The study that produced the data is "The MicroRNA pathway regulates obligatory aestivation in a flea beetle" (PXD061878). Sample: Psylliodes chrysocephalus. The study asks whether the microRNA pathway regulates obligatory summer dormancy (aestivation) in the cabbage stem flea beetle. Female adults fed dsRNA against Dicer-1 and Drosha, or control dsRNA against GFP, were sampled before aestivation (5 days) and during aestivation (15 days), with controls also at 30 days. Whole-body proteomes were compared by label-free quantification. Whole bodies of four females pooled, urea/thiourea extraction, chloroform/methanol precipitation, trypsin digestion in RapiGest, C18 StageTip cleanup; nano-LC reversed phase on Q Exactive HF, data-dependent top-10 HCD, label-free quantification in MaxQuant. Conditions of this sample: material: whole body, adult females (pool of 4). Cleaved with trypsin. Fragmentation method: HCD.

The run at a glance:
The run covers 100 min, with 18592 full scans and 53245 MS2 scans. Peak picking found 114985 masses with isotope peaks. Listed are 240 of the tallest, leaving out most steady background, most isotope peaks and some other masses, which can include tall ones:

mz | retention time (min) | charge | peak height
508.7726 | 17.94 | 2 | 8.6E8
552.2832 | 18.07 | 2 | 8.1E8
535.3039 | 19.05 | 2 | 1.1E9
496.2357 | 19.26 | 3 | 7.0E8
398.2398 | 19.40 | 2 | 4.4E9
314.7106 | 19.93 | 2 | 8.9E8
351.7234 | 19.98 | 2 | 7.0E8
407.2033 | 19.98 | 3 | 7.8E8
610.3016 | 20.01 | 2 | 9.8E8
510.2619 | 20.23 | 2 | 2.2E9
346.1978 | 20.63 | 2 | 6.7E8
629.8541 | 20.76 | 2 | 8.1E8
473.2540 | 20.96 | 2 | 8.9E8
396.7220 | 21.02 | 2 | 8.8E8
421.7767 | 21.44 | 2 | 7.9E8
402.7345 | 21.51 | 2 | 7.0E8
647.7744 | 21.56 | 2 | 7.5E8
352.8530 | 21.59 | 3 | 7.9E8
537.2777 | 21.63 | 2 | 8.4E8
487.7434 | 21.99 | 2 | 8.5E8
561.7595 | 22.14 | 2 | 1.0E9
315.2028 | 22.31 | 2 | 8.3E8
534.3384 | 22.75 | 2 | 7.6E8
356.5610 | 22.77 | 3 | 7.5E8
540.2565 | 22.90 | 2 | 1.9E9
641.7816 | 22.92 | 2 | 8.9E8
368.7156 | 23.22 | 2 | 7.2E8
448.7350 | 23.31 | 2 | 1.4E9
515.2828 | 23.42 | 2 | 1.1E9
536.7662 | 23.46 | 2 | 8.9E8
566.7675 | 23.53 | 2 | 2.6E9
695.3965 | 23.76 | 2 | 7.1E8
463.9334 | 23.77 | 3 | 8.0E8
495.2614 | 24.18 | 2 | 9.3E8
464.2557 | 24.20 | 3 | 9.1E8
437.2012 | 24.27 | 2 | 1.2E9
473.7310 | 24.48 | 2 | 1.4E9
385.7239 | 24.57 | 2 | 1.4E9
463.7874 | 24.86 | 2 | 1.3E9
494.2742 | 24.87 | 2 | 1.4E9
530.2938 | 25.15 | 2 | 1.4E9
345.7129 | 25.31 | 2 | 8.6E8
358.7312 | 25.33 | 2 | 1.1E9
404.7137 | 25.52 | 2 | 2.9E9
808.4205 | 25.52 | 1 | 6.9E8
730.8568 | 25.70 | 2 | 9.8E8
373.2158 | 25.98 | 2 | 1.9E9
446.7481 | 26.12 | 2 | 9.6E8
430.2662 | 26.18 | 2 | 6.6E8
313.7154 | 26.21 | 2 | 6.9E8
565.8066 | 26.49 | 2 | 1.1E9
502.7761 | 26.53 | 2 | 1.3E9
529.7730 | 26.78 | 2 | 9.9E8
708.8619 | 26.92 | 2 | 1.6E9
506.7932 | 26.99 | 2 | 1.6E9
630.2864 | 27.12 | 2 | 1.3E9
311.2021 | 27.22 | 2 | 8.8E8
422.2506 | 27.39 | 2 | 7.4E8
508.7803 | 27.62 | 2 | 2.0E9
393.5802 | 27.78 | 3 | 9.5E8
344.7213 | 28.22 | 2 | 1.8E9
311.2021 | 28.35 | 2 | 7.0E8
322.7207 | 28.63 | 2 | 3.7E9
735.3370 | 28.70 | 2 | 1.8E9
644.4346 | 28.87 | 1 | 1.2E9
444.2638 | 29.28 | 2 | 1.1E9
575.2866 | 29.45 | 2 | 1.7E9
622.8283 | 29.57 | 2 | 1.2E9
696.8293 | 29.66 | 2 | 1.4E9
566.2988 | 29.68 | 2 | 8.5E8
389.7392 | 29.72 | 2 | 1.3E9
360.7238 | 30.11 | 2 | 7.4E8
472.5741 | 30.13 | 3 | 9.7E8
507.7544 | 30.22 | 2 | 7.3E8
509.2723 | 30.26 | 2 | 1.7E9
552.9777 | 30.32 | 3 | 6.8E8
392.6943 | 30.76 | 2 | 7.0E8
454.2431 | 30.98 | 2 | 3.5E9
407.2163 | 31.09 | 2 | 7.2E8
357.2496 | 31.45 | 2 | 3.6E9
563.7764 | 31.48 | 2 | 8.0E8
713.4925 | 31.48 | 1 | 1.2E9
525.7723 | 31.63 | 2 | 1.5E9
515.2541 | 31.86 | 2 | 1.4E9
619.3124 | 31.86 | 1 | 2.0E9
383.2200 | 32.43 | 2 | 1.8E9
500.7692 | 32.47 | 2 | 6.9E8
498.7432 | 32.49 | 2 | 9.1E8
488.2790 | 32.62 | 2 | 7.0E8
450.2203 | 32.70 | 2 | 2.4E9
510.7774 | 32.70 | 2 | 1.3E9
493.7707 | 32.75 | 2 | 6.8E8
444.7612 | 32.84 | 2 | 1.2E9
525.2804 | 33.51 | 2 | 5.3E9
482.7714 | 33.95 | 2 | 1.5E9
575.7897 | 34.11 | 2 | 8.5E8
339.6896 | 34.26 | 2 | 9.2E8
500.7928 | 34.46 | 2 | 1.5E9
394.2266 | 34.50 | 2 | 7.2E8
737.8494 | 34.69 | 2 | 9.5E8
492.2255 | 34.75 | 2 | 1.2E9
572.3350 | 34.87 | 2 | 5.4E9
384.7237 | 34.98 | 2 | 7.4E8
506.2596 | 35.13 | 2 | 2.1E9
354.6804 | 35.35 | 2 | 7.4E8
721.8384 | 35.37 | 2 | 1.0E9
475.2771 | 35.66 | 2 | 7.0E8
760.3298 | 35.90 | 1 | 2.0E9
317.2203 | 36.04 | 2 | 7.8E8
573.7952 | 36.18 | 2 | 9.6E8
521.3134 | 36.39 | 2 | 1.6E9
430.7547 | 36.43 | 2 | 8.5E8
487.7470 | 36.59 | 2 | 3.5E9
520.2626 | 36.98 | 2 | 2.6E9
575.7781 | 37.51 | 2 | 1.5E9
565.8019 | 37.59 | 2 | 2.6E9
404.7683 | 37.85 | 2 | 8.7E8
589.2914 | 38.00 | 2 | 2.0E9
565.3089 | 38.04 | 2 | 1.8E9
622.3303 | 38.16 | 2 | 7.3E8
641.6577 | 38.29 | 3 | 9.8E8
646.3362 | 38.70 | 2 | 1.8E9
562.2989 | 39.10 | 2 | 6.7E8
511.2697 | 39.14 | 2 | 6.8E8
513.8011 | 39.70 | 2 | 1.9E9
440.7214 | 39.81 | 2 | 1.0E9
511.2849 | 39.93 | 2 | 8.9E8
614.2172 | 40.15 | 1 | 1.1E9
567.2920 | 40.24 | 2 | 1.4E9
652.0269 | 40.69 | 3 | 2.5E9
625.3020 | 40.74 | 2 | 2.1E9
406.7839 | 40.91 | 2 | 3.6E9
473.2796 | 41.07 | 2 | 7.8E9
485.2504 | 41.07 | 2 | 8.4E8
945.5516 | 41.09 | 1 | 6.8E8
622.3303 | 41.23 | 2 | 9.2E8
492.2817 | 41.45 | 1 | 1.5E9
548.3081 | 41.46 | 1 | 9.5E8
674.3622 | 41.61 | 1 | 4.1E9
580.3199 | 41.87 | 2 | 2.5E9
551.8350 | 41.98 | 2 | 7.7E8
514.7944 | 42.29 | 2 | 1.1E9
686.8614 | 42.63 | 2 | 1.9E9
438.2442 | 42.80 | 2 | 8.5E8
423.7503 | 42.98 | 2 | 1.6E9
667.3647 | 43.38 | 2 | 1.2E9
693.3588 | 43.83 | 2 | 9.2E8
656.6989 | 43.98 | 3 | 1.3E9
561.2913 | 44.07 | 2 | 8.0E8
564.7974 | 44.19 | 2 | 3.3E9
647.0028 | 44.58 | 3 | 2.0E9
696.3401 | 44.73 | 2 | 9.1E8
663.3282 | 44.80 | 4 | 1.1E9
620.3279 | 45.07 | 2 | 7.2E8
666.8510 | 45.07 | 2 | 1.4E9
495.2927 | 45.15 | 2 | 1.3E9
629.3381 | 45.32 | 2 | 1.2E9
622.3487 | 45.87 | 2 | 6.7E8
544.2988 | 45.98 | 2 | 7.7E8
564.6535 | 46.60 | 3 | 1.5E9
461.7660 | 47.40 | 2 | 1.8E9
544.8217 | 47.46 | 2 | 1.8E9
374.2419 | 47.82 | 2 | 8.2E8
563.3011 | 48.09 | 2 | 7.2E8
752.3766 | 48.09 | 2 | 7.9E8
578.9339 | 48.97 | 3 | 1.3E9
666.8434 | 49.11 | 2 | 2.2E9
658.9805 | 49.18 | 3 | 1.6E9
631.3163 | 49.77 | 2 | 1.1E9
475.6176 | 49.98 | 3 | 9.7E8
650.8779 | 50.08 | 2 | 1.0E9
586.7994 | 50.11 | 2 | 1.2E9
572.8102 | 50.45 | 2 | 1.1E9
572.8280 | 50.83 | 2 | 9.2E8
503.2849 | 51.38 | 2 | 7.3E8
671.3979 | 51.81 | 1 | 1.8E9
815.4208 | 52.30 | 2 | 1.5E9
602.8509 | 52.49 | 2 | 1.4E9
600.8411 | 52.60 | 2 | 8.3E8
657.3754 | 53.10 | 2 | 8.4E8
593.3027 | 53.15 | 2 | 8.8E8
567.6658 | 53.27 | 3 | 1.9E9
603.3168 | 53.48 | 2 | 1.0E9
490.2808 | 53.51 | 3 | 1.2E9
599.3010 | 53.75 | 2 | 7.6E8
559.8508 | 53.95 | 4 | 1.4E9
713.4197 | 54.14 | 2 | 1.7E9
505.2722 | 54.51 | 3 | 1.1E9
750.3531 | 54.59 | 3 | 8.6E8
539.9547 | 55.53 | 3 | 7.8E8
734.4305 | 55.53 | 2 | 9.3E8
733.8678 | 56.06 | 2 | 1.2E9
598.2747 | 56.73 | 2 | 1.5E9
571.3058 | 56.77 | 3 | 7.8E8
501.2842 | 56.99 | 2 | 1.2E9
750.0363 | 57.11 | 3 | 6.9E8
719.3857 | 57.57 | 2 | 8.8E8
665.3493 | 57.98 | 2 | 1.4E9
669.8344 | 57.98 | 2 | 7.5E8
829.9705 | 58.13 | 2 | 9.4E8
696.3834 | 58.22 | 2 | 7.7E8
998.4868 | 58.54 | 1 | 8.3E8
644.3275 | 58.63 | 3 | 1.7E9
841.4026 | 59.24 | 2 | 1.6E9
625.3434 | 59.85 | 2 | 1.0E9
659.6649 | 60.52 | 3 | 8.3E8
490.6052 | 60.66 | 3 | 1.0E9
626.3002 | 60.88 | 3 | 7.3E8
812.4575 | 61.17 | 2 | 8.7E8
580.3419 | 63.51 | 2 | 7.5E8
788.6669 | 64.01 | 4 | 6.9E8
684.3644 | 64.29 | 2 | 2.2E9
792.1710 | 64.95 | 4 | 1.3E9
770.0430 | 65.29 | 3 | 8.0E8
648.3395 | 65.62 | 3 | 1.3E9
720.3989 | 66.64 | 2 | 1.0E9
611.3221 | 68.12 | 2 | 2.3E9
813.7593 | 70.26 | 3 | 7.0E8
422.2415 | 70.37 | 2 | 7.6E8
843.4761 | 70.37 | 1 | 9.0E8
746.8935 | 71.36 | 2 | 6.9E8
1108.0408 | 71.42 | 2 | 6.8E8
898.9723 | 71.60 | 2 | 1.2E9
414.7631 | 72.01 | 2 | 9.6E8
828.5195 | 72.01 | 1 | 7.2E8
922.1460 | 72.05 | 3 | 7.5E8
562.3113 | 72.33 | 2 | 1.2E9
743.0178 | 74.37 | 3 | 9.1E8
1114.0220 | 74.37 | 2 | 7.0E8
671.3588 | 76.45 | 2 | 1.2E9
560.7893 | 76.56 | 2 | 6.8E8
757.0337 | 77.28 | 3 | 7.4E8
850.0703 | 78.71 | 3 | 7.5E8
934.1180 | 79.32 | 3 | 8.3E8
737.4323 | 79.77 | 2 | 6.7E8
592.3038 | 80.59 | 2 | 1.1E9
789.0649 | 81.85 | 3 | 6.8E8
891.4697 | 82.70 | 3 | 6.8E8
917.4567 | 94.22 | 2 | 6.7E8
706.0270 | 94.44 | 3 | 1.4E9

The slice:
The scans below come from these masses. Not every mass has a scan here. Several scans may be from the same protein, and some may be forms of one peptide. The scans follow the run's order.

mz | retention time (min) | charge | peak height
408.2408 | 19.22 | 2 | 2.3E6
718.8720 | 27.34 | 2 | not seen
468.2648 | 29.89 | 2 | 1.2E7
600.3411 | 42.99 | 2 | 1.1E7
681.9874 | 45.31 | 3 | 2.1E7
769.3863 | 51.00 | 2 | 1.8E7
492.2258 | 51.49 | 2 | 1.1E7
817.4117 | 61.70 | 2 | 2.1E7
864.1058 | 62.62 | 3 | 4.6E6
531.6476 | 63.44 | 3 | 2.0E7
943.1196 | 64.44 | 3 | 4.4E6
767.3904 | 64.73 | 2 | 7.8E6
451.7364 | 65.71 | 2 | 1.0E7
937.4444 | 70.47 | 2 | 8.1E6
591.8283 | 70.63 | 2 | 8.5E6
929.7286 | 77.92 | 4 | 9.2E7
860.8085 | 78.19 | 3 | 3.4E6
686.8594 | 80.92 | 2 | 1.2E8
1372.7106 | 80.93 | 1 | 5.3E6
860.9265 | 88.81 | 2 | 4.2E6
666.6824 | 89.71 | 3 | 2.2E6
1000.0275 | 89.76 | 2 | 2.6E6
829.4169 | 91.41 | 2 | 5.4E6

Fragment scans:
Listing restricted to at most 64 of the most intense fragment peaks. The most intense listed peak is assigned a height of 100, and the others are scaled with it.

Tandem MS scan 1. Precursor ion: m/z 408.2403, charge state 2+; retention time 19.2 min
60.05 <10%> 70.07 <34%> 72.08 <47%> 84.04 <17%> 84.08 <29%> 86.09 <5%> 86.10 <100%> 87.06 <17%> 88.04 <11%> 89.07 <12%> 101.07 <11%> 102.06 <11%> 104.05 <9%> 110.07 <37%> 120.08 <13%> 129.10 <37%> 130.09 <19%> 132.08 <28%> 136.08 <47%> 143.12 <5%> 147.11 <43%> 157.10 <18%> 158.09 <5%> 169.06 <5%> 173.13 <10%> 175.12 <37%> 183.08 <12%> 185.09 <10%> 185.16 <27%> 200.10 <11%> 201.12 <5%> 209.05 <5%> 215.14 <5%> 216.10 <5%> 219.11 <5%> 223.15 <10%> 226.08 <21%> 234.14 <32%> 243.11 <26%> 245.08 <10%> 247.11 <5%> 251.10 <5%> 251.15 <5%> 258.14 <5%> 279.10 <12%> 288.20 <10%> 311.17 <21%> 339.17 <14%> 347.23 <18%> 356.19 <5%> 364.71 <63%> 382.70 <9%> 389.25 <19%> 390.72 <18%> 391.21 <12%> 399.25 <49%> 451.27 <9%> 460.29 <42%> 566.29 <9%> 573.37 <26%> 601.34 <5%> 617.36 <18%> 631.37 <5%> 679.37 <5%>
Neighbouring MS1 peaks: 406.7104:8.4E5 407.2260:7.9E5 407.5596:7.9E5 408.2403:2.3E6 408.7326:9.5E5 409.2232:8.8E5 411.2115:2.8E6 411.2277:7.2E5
Interpreted peaks: 175.12 y1+ | 288.20 y2+ | 389.25 y3+ | 460.29 y4+ | 573.37 y5+ | 243.11 b2+ | 356.19 b3+ | 158.09 y1-NH3+ | 226.08 b2-NH3+ | 339.17 b3-NH3+ | 87.06 a1+ | 84.04 Q-NH3 immonium | 86.10 L/I immonium | 101.07 Q immonium
Leading candidate: NQLATLR (confidence 98%)

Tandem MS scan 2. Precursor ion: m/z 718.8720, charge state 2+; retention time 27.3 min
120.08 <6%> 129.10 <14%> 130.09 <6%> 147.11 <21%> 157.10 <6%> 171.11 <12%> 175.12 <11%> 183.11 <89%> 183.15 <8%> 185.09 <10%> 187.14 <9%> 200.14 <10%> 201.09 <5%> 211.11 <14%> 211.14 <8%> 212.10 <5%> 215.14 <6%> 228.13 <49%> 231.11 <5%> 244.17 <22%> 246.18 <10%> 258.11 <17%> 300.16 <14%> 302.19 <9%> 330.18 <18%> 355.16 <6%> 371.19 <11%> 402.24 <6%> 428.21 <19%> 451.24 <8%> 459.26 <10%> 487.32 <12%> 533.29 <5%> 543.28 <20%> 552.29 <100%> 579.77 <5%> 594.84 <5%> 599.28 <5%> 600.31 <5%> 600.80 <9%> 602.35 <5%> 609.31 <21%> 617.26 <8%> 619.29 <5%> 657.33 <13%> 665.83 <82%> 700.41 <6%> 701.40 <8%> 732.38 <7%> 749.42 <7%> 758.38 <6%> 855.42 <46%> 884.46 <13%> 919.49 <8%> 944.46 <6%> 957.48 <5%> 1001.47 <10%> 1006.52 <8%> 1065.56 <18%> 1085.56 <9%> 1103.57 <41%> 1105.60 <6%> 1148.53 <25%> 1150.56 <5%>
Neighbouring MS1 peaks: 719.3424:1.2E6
Interpreted peaks: 147.11 y1+ | 758.38 y7+ | 855.42 y8+ | 428.21 y8++ | 1065.56 y10+ | 533.29 y10++ | 171.11 b2+ | 300.16 b3+ | 371.19 b4+ | 129.10 y1-H2O+ | 130.09 y1-NH3+
Leading candidate: IGEAPLPPQDAAEK picked at isotope +1 (confidence 75%); alternatively anything else (confidence 25%)

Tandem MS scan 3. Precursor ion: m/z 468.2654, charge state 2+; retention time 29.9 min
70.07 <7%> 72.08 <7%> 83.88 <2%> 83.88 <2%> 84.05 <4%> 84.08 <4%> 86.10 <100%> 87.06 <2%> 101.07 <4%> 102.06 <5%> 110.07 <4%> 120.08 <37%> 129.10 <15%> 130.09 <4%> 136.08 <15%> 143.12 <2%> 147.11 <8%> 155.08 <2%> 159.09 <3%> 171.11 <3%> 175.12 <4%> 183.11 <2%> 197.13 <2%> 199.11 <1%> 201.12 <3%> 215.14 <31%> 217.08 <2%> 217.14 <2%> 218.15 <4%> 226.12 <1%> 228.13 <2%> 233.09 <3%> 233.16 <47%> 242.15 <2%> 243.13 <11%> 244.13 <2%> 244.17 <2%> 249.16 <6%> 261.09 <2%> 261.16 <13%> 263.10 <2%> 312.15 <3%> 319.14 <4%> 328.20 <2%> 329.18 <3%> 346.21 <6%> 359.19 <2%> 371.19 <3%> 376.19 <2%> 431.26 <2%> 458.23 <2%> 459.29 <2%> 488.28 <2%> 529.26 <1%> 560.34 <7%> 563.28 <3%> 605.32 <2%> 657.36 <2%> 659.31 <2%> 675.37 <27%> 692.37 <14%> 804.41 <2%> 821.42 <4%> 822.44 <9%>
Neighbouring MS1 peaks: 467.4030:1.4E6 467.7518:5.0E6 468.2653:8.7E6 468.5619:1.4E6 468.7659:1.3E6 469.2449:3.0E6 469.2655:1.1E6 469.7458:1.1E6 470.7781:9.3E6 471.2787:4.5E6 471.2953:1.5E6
Interpreted peaks: 147.11 y1+ | 218.15 y2+ | 346.21 y3+ | 459.29 y4+ | 560.34 y5+ | 675.37 y6+ | 822.44 y7+ | 261.16 b2+ | 376.19 b3+ | 129.10 y1-H2O+ | 130.09 y1-NH3+ | 201.12 y2-NH3+ | 328.20 y3-H2O+ | 329.18 y3-NH3+ | 657.36 y6-H2O+ | 233.16 a2+ | 197.13 internal TI-H2O | 215.14 internal TI | 217.08 internal DT | 242.15 internal IQ | 263.10 internal FD | 458.23 internal DTIQ | 84.05 Q-NH3 immonium | 84.08 K-NH3 immonium | 86.10 L/I immonium | 101.07 Q immonium | 120.08 F immonium
Leading candidate: LFDTIQAK (confidence 99%)

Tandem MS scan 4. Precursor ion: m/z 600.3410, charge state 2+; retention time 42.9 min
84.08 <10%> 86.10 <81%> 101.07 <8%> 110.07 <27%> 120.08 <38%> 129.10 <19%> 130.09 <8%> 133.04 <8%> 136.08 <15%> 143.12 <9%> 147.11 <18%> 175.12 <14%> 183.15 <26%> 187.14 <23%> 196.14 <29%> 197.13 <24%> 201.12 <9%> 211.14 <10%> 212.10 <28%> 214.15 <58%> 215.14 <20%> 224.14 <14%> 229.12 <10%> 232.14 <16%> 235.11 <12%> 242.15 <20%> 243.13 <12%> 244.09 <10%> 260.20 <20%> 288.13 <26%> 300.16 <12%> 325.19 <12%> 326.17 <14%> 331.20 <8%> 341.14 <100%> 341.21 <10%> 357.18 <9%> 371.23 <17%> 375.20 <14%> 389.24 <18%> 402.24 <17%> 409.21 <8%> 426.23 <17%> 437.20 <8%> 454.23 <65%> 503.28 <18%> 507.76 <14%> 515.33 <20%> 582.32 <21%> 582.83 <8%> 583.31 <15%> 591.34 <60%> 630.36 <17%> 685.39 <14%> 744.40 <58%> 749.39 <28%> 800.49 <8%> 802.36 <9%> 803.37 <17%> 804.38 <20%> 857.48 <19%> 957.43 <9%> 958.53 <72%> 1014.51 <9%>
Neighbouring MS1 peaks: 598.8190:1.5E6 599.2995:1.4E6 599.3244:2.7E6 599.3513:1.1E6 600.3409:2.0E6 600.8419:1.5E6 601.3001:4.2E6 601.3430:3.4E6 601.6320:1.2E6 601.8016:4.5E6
Interpreted peaks: 175.12 y1+ | 232.14 y2+ | 331.20 y3+ | 402.24 y4+ | 515.33 y5+ | 630.36 y6+ | 744.40 y7+ | 857.48 y8+ | 958.53 y9+ | 242.15 b2+ | 224.14 b2-H2O+ | 325.19 b3-H2O+ | 326.17 b3-NH3+ | 101.07 a1+ | 214.15 a2+ | 591.34 prec-H2O++ | 300.16 internal DLA | 86.10 L/I immonium
Leading candidate: QITINDLAVGR (confidence 99%)

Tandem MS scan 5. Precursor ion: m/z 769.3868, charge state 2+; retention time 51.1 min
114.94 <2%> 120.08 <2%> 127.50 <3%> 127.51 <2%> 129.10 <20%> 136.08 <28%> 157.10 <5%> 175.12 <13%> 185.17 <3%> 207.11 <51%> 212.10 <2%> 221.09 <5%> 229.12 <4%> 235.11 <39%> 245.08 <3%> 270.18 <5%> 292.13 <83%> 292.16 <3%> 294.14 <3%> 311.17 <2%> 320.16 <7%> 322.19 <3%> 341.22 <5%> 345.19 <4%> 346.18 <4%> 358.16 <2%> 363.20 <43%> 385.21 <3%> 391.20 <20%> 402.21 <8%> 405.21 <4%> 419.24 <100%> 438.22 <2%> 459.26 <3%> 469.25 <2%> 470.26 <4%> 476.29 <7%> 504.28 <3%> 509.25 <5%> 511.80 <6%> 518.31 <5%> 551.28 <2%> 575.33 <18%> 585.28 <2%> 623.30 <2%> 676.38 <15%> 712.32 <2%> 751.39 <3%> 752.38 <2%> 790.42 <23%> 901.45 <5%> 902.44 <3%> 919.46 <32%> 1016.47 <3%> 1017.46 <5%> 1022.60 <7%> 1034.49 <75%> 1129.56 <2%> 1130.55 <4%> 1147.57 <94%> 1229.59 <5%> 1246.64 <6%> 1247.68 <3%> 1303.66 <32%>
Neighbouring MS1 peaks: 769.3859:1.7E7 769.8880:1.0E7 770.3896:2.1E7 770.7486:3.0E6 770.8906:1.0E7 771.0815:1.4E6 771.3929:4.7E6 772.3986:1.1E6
Interpreted peaks: 175.12 y1+ | 322.19 y2+ | 419.24 y3+ | 518.31 y4+ | 575.33 y5+ | 676.38 y6+ | 790.42 y7+ | 919.46 y8+ | 1034.49 y9+ | 1147.57 y10+ | 1246.64 y11+ | 1303.66 y12+ | 235.11 b2+ | 292.13 b3+ | 391.20 b4+ | 504.28 b5+ | 402.21 y3-NH3+ | 901.45 y8-H2O+ | 902.44 y8-NH3+ | 1016.47 y9-H2O+ | 1017.46 y9-NH3+ | 1129.56 y10-H2O+ | 1130.55 y10-NH3+ | 207.11 a2+ | 363.20 a4+ | 476.29 a5+ | 129.10 internal GV-CO | 157.10 internal GV | 221.09 internal YG | 229.12 internal LD | 245.08 internal DE | 270.18 internal GVL | 320.16 internal YGV | 358.16 internal LDE | 385.21 internal GVLD | 120.08 F immonium | 136.08 Y immonium
Leading candidate: AYGVLDENTGVPFR (confidence 99%)

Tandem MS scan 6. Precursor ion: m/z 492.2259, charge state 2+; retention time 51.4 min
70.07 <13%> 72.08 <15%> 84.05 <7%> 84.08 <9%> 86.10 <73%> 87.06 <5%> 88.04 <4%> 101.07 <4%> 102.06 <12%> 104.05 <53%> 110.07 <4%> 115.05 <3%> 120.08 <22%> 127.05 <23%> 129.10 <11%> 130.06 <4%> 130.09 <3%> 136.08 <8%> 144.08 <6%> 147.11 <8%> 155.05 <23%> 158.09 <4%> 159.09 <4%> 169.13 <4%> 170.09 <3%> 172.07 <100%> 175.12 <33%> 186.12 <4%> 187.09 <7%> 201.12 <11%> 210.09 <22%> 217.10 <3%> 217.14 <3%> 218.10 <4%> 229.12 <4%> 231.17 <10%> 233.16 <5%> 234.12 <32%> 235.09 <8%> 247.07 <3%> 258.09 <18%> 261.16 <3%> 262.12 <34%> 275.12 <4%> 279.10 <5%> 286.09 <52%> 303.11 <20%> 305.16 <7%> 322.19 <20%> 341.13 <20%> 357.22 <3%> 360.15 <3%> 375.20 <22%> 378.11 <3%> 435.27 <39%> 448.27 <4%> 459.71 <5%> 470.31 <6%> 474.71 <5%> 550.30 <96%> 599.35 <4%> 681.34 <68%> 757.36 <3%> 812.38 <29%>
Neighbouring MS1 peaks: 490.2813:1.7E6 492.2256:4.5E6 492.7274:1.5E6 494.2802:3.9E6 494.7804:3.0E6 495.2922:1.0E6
Interpreted peaks: 175.12 y1+ | 322.19 y2+ | 435.27 y3+ | 550.30 y4+ | 681.34 y5+ | 812.38 y6+ | 172.07 b2+ | 303.11 b3+ | 158.09 y1-NH3+ | 305.16 y2-NH3+ | 155.05 b2-NH3+ | 286.09 b3-NH3+ | 144.08 a2+ | 275.12 a3+ | 201.12 internal DL-CO | 229.12 internal DL | 233.16 internal LF-CO | 247.07 internal MD | 261.16 internal LF | 86.10 L/I immonium | 87.06 N immonium | 88.04 D immonium | 104.05 M immonium | 120.08 F immonium
Leading candidate: GNMMDLFR (confidence 99%)

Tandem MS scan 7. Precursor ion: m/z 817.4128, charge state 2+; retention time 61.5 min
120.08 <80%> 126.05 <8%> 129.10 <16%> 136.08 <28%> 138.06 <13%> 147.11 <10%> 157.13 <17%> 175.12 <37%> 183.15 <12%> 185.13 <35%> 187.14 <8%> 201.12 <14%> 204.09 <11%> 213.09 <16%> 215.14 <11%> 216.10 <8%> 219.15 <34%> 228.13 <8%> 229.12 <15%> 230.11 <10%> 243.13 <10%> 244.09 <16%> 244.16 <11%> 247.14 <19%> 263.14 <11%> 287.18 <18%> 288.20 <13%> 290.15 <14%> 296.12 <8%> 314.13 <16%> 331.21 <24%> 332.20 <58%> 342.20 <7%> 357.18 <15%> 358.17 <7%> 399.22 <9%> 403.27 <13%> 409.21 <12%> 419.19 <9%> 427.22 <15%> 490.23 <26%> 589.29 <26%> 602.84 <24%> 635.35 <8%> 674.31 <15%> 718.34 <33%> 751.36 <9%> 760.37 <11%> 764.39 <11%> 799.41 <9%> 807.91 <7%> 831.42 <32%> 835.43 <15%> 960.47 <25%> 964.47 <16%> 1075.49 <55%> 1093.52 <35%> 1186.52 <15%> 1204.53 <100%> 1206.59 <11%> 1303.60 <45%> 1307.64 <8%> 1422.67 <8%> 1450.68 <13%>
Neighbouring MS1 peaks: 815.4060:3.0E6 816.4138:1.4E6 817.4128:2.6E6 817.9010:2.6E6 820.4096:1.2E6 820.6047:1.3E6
Interpreted peaks: 175.12 y1+ | 288.20 y2+ | 635.35 y5+ | 764.39 y6+ | 835.43 y7+ | 964.47 y8+ | 1093.52 y9+ | 1206.59 y10+ | 1307.64 y11+ | 1422.67 y12+ | 760.37 y13++ | 427.22 b4+ | 751.36 y13-H2O++ | 409.21 b4-H2O+ | 183.15 a2+ | 399.22 a4+ | 807.91 prec-H2O++ | 296.12 internal PDT-H2O | 314.13 internal PDT | 120.08 F immonium
Leading candidate: LPDTIEEAEAFEIR picked at isotope +1 (confidence 99%)

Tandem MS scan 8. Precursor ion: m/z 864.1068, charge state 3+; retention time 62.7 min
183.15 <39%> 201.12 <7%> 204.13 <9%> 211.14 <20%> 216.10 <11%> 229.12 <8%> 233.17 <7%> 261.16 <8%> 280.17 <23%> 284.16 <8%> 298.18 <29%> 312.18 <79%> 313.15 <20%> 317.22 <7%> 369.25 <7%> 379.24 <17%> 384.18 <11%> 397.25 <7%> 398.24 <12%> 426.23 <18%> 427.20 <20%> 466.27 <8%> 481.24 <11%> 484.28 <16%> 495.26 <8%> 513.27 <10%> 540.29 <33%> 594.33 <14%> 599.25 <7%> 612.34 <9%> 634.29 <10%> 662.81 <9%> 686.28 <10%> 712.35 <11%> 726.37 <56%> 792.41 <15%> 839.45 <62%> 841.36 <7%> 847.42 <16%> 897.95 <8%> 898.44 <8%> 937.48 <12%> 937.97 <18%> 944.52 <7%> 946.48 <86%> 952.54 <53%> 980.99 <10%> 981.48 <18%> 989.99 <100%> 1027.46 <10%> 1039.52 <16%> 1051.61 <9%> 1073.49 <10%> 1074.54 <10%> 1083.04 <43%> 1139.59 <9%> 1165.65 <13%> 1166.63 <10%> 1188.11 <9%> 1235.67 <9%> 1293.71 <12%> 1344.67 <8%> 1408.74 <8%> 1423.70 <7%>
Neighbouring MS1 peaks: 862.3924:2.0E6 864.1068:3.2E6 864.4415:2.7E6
Interpreted peaks: 312.18 y2+ | 427.20 y3+ | 540.29 y4+ | 726.37 y5+ | 839.45 y6+ | 952.54 y7+ | 1051.61 y8+ | 1165.65 y9+ | 1293.71 y10+ | 1408.74 y11+ | 847.42 y14++ | 897.95 y15++ | 946.48 y16++ | 989.99 y17++ | 1039.52 y18++ | 1083.04 y19++ | 1139.59 y20++ | 1188.11 y21++ | 792.41 y21+++ | 216.10 b3+ | 313.15 b4+ | 426.23 b5+ | 513.27 b6+ | 612.34 b7+ | 937.48 y16-H2O++ | 937.97 y16-NH3++ | 980.99 y17-H2O++ | 981.48 y17-NH3++ | 1074.54 y19-NH3++ | 495.26 b6-H2O+ | 594.33 b7-H2O+ | 398.24 a5+ | 183.15 internal PL-CO | 201.12 internal LS | 211.14 internal PL | 229.12 internal LD | 280.17 internal PLS-H2O | 284.16 internal VSP | 298.18 internal PLS | 397.25 internal PLSV | 484.28 internal PLSVS | 599.25 internal PTGNND
Leading candidate: SGAPLSVSPTGNNDQNVILWLDHR (confidence 99%)

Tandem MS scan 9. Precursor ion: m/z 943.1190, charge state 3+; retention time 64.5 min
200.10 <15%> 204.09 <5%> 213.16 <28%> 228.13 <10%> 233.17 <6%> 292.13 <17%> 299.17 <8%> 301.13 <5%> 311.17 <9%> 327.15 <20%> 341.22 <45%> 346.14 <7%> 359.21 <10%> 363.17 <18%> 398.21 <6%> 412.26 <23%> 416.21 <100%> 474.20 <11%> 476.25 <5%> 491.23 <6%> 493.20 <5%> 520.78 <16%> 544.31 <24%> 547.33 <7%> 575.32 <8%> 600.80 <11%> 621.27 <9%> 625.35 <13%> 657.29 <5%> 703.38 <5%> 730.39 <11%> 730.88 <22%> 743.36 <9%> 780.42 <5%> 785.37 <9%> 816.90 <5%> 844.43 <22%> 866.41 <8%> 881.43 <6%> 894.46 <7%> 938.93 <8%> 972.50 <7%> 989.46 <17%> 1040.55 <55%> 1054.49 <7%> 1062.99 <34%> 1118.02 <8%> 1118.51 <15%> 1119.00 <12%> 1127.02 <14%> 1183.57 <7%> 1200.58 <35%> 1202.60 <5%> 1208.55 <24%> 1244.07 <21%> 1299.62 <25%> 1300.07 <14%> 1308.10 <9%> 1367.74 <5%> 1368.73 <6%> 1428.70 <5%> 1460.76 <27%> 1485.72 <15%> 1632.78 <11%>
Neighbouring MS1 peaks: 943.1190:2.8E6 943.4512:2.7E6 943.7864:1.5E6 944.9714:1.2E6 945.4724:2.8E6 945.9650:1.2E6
Interpreted peaks: 416.21 y4+ | 544.31 y5+ | 730.39 y6+ | 844.43 y7+ | 1040.55 y9+ | 520.78 y9++ | 1200.58 y10+ | 600.80 y10++ | 1428.70 y12+ | 1485.72 y13+ | 743.36 y13++ | 1632.78 y14+ | 816.90 y14++ | 938.93 y16++ | 989.46 y17++ | 1062.99 y18++ | 1127.02 y19++ | 1208.55 y20++ | 1244.07 y21++ | 1308.10 y22++ | 213.16 b2+ | 341.22 b3+ | 412.26 b4+ | 575.32 b5+ | 703.38 b6+ | 398.21 y4-H2O+ | 1183.57 y10-NH3+ | 1054.49 y18-NH3++ | 1118.02 y19-H2O++ | 1118.51 y19-NH3++ | 547.33 a5+ | 200.10 internal QA | 228.13 internal VQ | 292.13 internal YQ | 299.17 internal VQA | 301.13 internal NW | 311.17 internal PVN | 363.17 internal QAY | 491.23 internal QAYQ | 493.20 internal FTDE | 625.35 internal PVNWK
Leading candidate: LVQAYQFTDEFGEVC(+57.02)PVNWKPGDK (confidence 99%)

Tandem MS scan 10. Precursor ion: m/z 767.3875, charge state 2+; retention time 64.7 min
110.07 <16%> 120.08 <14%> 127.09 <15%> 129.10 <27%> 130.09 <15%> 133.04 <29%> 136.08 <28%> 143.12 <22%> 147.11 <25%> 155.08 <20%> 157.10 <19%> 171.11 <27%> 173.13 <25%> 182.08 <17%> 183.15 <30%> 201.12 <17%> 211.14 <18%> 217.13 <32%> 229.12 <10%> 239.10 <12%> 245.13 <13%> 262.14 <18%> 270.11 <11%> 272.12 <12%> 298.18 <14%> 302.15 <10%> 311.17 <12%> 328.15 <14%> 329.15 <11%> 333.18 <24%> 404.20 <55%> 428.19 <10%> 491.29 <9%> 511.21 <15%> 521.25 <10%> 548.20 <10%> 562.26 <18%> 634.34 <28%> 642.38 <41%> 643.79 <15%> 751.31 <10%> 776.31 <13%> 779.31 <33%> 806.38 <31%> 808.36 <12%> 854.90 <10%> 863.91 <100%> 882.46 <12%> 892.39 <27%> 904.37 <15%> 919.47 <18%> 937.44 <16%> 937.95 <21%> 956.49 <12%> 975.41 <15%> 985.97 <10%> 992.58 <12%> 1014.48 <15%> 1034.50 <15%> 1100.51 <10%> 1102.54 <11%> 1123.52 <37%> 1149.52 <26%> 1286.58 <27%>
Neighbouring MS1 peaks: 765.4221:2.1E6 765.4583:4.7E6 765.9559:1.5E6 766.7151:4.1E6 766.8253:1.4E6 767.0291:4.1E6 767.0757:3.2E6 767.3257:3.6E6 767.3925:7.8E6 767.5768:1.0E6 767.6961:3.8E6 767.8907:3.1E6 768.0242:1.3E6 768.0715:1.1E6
Interpreted peaks: 147.11 y1+ | 262.14 y2+ | 333.18 y3+ | 642.38 y6+ | 511.21 b6+ | 779.31 b8+ | 1102.54 b11+ | 129.10 y1-H2O+ | 130.09 y1-NH3+ | 110.07 H immonium
Leading candidate: (-17.03)-QGGLGDMHIPLVADK (confidence 90%)

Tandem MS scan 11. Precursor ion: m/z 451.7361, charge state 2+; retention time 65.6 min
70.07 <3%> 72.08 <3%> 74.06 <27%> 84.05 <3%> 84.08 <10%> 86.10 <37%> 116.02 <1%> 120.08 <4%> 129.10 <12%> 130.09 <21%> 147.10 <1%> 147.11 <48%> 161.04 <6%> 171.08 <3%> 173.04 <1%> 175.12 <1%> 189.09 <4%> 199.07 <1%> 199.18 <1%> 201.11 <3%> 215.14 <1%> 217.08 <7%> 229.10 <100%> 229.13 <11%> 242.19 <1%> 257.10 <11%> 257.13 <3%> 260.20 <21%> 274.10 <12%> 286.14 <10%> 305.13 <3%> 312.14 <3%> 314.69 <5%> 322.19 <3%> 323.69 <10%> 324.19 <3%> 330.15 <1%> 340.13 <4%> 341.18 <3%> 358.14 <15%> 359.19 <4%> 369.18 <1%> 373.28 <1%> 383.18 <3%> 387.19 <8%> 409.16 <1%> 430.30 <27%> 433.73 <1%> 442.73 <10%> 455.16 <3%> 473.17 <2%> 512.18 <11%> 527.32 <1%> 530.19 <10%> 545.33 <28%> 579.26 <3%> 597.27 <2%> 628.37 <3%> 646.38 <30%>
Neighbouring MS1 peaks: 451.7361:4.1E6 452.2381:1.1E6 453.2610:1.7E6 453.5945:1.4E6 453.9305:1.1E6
Interpreted peaks: 147.11 y1+ | 260.20 y2+ | 373.28 y3+ | 430.30 y4+ | 545.33 y5+ | 646.38 y6+ | 323.69 y6++ | 257.10 b2+ | 358.14 b3+ | 473.17 b4+ | 530.19 b5+ | 129.10 y1-H2O+ | 130.09 y1-NH3+ | 242.19 y2-H2O+ | 527.32 y5-H2O+ | 628.37 y6-H2O+ | 314.69 y6-H2O++ | 340.13 b3-H2O+ | 455.16 b4-H2O+ | 512.18 b5-H2O+ | 116.02 a1+ | 229.10 a2+ | 330.15 a3+ | 442.73 prec-H2O++ | 189.09 internal TD-CO | 199.07 internal TD-H2O | 215.14 internal LT | 217.08 internal TD | 274.10 internal TDG | 286.14 internal DGL | 387.19 internal LTDG | 74.06 T immonium | 84.08 K-NH3 immonium | 86.10 L/I immonium
Leading candidate: C(+39.99)LTDGLIK (confidence 75%); alternatively anything else (confidence 25%)

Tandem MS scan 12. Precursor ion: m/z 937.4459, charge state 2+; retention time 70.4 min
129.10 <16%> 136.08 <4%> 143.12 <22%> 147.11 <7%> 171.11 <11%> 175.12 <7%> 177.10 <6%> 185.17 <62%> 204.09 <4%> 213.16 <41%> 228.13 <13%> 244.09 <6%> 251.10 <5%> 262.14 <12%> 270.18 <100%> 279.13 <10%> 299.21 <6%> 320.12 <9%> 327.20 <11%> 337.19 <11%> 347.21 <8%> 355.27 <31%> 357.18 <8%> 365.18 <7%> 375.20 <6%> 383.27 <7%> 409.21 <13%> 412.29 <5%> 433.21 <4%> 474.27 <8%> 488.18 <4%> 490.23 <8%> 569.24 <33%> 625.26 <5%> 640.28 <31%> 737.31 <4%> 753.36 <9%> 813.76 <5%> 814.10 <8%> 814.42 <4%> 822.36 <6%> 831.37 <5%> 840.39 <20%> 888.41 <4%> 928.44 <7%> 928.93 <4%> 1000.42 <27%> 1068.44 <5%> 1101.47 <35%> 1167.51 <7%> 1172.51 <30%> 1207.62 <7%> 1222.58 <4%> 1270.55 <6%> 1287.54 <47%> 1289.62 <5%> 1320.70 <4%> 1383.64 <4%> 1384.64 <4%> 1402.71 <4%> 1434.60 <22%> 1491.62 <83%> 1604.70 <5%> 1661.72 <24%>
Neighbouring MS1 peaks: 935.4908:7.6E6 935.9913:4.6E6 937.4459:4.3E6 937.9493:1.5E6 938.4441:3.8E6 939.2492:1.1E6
Interpreted peaks: 147.11 y1+ | 262.14 y2+ | 409.21 y3+ | 569.24 y4+ | 640.28 y5+ | 753.36 y6+ | 840.39 y7+ | 1000.42 y8+ | 1101.47 y9+ | 1172.51 y10+ | 1287.54 y11+ | 1434.60 y12+ | 1491.62 y13+ | 1604.70 y14+ | 1661.72 y15+ | 831.37 y15++ | 213.16 b2+ | 270.18 b3+ | 383.27 b4+ | 129.10 y1-H2O+ | 737.31 y13-H2O++ | 822.36 y15-H2O++ | 185.17 a2+ | 355.27 a4+ | 928.44 prec-H2O++ | 928.93 prec-NH3++ | 143.12 internal IG-CO | 171.11 internal IG | 228.13 internal GIG | 320.12 internal GFD | 375.20 internal GIGF | 433.21 internal IGFD
Leading candidate: VIGIGFDATC(+57.02)SLAC(+57.02)FDK (confidence 99%)

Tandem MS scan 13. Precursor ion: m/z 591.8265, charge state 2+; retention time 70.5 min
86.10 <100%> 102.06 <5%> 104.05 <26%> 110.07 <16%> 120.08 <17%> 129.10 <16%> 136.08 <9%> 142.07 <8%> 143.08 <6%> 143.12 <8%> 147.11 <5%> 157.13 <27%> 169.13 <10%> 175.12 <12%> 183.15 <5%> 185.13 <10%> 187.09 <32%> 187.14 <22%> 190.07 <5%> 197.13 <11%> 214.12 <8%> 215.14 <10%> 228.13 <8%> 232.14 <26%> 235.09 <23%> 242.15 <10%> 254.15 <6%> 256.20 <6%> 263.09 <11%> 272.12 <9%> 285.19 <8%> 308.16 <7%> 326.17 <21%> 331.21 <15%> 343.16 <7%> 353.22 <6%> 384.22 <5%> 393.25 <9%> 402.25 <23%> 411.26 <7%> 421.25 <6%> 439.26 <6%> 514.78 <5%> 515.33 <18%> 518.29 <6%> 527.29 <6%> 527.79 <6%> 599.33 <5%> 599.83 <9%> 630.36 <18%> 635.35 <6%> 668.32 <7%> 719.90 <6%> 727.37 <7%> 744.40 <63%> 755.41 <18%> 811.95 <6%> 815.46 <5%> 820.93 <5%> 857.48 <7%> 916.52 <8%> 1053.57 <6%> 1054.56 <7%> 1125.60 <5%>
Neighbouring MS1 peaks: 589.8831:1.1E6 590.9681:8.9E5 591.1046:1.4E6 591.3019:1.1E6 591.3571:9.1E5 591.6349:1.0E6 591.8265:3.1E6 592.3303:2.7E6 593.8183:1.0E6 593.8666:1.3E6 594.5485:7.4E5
Against scan 4, the neutral mass is about 17.03 Da lighter. Shared peaks include scan 4's y1+, y2+, y3+, y4+, y5+, y6+, y7+ and y8+.
Interpreted peaks: 175.12 y1+ | 232.14 y2+ | 331.21 y3+ | 402.25 y4+ | 515.33 y5+ | 630.36 y6+ | 744.40 y7+ | 857.48 y8+ | 326.17 b3+ | 439.26 b4+ | 668.32 b6+ | 727.37 y7-NH3+ | 308.16 b3-H2O+ | 421.25 b4-H2O+ | 197.13 a2+ | 157.13 internal LA-CO | 185.13 internal LA | 187.14 internal IT-CO | 215.14 internal IT | 228.13 internal IN | 343.16 internal IND | 86.10 L/I immonium
Leading candidate: (-17.03)-QITINDLAVGR (confidence 99%)

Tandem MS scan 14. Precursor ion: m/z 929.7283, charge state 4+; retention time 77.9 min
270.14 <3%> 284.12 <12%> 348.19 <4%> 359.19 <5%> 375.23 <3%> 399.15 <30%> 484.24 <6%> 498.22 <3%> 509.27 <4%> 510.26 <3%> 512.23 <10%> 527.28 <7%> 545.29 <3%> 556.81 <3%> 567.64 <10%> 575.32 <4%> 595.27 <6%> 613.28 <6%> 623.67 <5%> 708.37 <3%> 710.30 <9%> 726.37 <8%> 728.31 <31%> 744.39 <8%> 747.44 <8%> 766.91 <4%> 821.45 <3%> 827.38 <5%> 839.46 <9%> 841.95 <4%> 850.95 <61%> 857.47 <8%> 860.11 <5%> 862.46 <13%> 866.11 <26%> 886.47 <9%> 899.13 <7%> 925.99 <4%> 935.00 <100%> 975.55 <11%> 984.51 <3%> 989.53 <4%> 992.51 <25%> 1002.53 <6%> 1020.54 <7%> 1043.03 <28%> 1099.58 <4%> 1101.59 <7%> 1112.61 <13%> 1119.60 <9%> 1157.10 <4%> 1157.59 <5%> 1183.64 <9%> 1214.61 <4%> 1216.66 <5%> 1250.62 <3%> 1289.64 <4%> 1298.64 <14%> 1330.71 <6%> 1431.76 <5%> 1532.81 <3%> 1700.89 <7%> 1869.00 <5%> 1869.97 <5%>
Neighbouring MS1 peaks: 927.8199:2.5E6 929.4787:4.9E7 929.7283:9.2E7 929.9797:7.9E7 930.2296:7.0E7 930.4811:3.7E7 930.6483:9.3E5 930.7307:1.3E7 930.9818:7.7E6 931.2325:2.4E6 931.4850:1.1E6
Interpreted peaks: no ion series assigned
Leading candidate: no confident match

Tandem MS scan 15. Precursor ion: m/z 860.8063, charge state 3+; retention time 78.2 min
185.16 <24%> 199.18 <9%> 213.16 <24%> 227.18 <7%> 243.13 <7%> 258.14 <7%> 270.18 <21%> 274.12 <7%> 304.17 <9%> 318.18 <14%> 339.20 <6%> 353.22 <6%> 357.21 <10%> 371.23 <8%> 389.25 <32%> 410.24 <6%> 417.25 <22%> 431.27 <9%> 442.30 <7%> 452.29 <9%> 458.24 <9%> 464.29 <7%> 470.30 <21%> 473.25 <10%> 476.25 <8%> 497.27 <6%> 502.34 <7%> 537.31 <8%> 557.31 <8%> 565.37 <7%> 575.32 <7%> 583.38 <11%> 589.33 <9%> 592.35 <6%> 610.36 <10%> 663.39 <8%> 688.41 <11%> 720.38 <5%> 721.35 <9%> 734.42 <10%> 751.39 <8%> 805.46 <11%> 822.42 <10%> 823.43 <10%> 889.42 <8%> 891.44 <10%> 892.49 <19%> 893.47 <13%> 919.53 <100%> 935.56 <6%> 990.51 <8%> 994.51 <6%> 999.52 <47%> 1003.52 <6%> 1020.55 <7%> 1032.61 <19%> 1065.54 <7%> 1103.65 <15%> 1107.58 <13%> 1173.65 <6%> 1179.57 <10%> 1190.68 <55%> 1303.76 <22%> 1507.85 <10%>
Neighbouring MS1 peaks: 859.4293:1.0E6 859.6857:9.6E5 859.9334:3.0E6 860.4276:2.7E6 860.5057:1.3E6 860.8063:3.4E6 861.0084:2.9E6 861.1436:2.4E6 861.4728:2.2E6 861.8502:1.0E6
Interpreted peaks: 464.29 y4+ | 592.35 y5+ | 663.39 y6+ | 734.42 y7+ | 805.46 y8+ | 892.49 y9+ | 1020.55 y10+ | 1107.58 y11+ | 823.43 y17++ | 999.52 y21++ | 258.14 b3+ | 371.23 b4+ | 470.30 b5+ | 583.38 b6+ | 935.56 b10+ | 1032.61 b11+ | 575.32 y5-NH3+ | 1003.52 y10-NH3+ | 990.51 y21-H2O++ | 353.22 b4-H2O+ | 452.29 b5-H2O+ | 565.37 b6-H2O+ | 442.30 a5+ | 318.18 internal FGL | 357.21 internal GSLV
Leading candidate: IGSLVLPPGTPVGN(+0.98)GLSQSAAAQFGLK (confidence 90%)

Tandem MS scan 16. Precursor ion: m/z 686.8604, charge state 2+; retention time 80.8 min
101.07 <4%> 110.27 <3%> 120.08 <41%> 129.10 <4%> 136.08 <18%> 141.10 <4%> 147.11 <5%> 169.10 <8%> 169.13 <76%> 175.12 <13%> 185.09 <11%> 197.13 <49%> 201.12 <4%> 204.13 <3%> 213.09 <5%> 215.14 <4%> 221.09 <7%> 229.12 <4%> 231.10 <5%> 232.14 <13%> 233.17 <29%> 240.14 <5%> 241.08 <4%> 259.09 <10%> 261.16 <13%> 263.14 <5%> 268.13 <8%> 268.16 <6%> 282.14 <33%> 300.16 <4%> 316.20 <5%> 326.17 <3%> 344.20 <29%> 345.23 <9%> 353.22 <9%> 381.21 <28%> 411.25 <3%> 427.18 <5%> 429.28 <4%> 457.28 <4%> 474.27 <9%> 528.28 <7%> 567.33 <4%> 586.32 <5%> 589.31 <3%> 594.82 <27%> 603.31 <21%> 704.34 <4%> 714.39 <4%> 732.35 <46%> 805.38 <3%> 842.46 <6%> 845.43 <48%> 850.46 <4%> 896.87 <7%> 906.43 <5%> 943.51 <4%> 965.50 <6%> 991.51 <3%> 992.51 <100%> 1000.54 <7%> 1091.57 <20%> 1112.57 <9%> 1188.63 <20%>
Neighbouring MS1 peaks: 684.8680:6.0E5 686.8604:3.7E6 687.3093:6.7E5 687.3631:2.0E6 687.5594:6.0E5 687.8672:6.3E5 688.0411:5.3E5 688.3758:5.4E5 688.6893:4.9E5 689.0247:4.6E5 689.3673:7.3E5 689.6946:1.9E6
Interpreted peaks: 175.12 y1+ | 232.14 y2+ | 474.27 y4+ | 603.31 y5+ | 732.35 y6+ | 845.43 y7+ | 992.51 y8+ | 1091.57 y9+ | 1188.63 y10+ | 594.82 y10++ | 185.09 b2+ | 282.14 b3+ | 381.21 b4+ | 528.28 b5+ | 353.22 a4+ | 141.10 internal AP-CO | 169.10 internal AP | 169.13 internal PV-CO | 197.13 internal PV | 231.10 internal EE-CO | 233.17 internal FI-CO | 241.08 internal EE-H2O | 259.09 internal EE | 261.16 internal FI | 268.16 internal APV | 300.16 internal ELG | 344.20 internal PVF | 457.28 internal PVFI | 586.32 internal PVFIE | 120.08 F immonium
Leading candidate: (+42.01)-AAPVFIEEELGR (confidence 99%)

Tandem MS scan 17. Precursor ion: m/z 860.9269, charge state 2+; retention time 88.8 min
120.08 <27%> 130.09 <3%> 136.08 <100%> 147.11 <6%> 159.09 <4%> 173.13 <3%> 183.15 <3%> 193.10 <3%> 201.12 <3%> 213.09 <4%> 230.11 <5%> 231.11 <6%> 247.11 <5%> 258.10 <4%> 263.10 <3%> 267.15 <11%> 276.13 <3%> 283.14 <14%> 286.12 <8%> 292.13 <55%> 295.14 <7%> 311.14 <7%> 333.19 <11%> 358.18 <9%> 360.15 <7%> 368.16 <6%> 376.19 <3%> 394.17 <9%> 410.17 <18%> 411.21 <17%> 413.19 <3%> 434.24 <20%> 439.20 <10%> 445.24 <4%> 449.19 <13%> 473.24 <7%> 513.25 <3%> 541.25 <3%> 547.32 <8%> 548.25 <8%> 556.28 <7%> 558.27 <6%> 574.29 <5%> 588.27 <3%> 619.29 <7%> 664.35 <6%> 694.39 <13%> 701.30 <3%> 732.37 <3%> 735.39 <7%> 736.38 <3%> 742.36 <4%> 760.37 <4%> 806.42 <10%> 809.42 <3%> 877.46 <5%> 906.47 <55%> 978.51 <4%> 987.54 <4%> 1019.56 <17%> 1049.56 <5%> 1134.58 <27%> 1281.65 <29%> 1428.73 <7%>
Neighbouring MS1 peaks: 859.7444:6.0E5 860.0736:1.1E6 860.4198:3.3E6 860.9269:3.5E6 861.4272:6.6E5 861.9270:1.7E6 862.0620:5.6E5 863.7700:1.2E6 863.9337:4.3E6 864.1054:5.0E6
Interpreted peaks: 147.11 y1+ | 333.19 y2+ | 434.24 y3+ | 547.32 y4+ | 694.39 y5+ | 809.42 y6+ | 906.47 y7+ | 1019.56 y8+ | 1134.58 y9+ | 1281.65 y10+ | 1428.73 y11+ | 292.13 b3+ | 439.20 b4+ | 130.09 y1-NH3+ | 213.09 internal PD | 263.10 internal FD | 267.15 internal FF-CO | 283.14 internal YF-CO | 295.14 internal FF | 311.14 internal YF | 360.15 internal PDF | 368.16 internal GYF | 376.19 internal FDL | 410.17 internal FFD | 473.24 internal FDLP | 760.37 internal PDFLTW | 120.08 F immonium | 136.08 Y immonium | 159.09 W immonium
Leading candidate: AGYFFDLPDFLTWK picked at isotope +1 (confidence 99%)

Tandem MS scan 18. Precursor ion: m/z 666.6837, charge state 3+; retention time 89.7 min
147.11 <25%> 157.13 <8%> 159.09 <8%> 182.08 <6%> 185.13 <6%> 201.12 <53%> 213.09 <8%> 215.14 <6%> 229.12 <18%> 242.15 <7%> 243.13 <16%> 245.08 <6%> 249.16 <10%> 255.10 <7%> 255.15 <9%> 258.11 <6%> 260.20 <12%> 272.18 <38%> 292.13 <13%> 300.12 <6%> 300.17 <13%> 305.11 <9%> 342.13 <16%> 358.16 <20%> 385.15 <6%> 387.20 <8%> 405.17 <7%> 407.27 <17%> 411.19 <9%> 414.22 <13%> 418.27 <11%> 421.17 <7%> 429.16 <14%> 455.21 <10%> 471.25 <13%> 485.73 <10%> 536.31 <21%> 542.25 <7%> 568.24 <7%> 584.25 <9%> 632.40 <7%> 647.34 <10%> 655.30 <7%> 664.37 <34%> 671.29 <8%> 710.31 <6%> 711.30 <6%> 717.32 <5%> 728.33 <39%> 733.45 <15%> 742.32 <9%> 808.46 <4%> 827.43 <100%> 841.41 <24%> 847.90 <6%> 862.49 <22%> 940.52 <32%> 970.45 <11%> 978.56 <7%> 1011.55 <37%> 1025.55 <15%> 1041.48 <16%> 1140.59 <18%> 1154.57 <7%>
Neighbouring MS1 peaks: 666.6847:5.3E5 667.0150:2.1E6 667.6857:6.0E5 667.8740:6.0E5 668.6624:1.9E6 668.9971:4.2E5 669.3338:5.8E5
Interpreted peaks: 147.11 y1+ | 260.20 y2+ | 418.27 y4+ | 632.40 y6+ | 733.45 y7+ | 862.49 y8+ | 1025.55 y9+ | 229.12 b2+ | 358.16 b3+ | 471.25 b4+ | 201.12 a2+
Leading candidate: DIELLQNFYETTLSALK (confidence 99%)

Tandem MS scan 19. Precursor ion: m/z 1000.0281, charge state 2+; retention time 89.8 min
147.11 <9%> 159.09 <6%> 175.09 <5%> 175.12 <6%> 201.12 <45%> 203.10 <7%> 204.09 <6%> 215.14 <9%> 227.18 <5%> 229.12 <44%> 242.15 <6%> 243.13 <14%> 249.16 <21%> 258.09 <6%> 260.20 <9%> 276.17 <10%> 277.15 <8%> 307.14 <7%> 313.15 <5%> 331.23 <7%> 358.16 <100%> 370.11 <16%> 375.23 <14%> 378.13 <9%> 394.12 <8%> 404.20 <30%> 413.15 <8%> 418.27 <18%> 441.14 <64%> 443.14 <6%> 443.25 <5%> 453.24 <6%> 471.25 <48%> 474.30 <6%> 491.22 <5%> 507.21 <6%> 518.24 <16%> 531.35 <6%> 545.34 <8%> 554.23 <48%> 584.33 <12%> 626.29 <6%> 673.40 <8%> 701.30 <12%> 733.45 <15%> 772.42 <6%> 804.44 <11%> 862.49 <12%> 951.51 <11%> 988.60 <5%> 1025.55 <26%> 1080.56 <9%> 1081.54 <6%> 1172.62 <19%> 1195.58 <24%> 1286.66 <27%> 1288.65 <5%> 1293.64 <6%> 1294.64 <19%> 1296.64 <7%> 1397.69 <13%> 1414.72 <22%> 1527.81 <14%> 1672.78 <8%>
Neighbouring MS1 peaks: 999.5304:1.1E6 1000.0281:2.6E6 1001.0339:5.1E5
Interpreted peaks: 147.11 y1+ | 260.20 y2+ | 331.23 y3+ | 418.27 y4+ | 531.35 y5+ | 733.45 y7+ | 862.49 y8+ | 1025.55 y9+ | 1172.62 y10+ | 1286.66 y11+ | 1414.72 y12+ | 1527.81 y13+ | 229.12 b2+ | 358.16 b3+ | 471.25 b4+ | 584.33 b5+ | 1397.69 y12-NH3+ | 453.24 b4-H2O+ | 201.12 a2+ | 443.25 a4+ | 203.10 internal TT | 215.14 internal TL | 227.18 internal LL | 242.15 internal LQ | 243.13 internal IE | 554.23 internal NFYE
Leading candidate: DIELLQNFYETTLSALK picked at isotope +1 (confidence 99%)

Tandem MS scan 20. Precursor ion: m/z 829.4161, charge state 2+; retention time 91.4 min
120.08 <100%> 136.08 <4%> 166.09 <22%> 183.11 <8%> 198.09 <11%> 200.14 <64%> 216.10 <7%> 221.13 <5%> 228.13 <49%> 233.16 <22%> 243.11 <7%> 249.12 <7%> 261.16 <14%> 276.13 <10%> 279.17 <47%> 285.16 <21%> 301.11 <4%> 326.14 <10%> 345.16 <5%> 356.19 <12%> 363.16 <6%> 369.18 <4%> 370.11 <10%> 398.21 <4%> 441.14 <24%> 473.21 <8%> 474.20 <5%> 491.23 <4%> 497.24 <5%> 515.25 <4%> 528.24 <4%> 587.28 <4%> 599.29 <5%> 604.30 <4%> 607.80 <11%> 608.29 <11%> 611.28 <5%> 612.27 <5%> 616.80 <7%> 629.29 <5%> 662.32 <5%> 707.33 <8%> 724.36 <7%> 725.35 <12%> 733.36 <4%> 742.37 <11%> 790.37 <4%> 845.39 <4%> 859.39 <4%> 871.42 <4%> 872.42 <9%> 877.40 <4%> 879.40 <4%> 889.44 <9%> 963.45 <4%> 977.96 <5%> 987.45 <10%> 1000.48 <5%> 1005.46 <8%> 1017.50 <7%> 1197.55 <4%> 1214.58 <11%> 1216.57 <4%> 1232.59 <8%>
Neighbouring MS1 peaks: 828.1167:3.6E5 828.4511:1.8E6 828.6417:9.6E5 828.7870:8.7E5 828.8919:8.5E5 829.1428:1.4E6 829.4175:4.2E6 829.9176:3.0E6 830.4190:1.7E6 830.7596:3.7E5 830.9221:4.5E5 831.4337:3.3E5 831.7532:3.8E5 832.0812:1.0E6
Interpreted peaks: 166.09 y1+ | 279.17 y2+ | 228.13 b2+ | 285.16 b3+ | 356.19 b4+ | 528.24 b6+ | 629.29 b7+ | 742.37 b8+ | 889.44 b9+ | 1017.50 b10+ | 1232.59 b12+ | 261.16 y2-H2O+ | 611.28 b7-H2O+ | 612.27 b7-NH3+ | 724.36 b8-H2O+ | 725.35 b8-NH3+ | 872.42 b9-NH3+ | 1000.48 b10-NH3+ | 1214.58 b12-H2O+ | 200.14 a2+ | 198.09 internal NT-H2O | 216.10 internal NT | 221.13 internal TF-CO | 243.11 internal QN | 249.12 internal TF | 276.13 internal FQ | 301.11 internal GAGD | 345.16 internal NTF-H2O | 363.16 internal NTF | 491.23 internal FQNT | 120.08 F immonium
Leading candidate: NLGAGDTLFQNTFLF (confidence 99%)

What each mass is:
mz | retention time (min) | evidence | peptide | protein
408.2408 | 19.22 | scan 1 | NQLATLR | Charged multivesicular body protein 3 (A0A9P0GL09)
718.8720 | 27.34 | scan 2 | IGEAPLPPQDAAEK picked at isotope +1 (uncertain) | Charged multivesicular body protein 3 (A0A9P0GL09), if the peptide is right
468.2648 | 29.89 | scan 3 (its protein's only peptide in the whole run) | LFDTIQAK | Tetraspanin (A0A9P0G949) (rests on one peptide)
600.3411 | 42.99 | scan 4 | QITINDLAVGR | thioredoxin-dependent peroxiredoxin (A0A9P0CVJ1)
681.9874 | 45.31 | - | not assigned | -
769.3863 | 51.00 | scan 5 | AYGVLDENTGVPFR | thioredoxin-dependent peroxiredoxin (A0A9P0CVJ1)
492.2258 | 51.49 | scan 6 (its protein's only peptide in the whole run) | GNMMDLFR | Major facilitator superfamily (MFS) profile domain-containing protein (A0A9P0DD51) (rests on one peptide)
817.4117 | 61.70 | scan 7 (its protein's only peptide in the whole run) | LPDTIEEAEAFEIR picked at isotope +1 | Major facilitator superfamily (MFS) profile domain-containing protein (A0A9P0DD51) (rests on one peptide)
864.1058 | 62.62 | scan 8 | SGAPLSVSPTGNNDQNVILWLDHR | MADF domain-containing protein (A0A9P0CKF1)
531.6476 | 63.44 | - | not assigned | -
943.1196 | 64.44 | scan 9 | LVQAYQFTDEFGEVC(+57.02)PVNWKPGDK | thioredoxin-dependent peroxiredoxin (A0A9P0CVJ1)
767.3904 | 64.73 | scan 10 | (-17.03)-QGGLGDMHIPLVADK | thioredoxin-dependent peroxiredoxin (A0A9P0CVJ1)
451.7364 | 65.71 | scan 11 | C(+39.99)LTDGLIK (uncertain) | MICOS complex subunit MIC10 (A0A9P0GN60), if the peptide is right
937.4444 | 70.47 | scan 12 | VIGIGFDATC(+57.02)SLAC(+57.02)FDK | MADF domain-containing protein (A0A9P0CKF1)
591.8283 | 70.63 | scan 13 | (-17.03)-QITINDLAVGR | thioredoxin-dependent peroxiredoxin (A0A9P0CVJ1)
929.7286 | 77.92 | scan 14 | not assigned | -
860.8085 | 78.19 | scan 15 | IGSLVLPPGTPVGN(+0.98)GLSQSAAAQFGLK | MADF domain-containing protein (A0A9P0CKF1)
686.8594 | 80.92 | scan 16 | (+42.01)-AAPVFIEEELGR | MICOS complex subunit MIC10 (A0A9P0GN60)
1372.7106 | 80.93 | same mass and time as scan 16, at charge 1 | (+42.01)-AAPVFIEEELGR | MICOS complex subunit MIC10 (A0A9P0GN60)
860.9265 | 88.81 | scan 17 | AGYFFDLPDFLTWK picked at isotope +1 | MADF domain-containing protein (A0A9P0CKF1)
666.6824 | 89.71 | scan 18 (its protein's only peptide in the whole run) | DIELLQNFYETTLSALK | PCI domain-containing protein (A0A9P0CEK0) (rests on one peptide)
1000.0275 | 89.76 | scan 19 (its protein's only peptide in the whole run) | DIELLQNFYETTLSALK picked at isotope +1 | PCI domain-containing protein (A0A9P0CEK0) (rests on one peptide)
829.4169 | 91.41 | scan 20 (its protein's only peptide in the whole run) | NLGAGDTLFQNTFLF | RRM domain-containing protein (A0A9P0CPM9) (rests on one peptide)

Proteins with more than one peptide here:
- Scans 4, 5, 9, 10 and 13: 4 peptides of thioredoxin-dependent peroxiredoxin (PSYICH_LOCUS6165, A0A9P0CVJ1). These scans cover residues 107-121, 128-141, 154-164 and 172-195 of its 213 residues.
- Scans 6 and 7: 2 peptides of Major facilitator superfamily (MFS) profile domain-containing protein (PSYICH_LOCUS14411, A0A9P0DD51). These scans cover residues 316-323 and 504-517 of its 541 residues.
- Scans 8, 12, 15 and 17: 4 peptides of MADF domain-containing protein (PSYICH_LOCUS3086, A0A9P0CKF1). These scans cover residues 71-111, 158-171 and 221-247 of its 622 residues.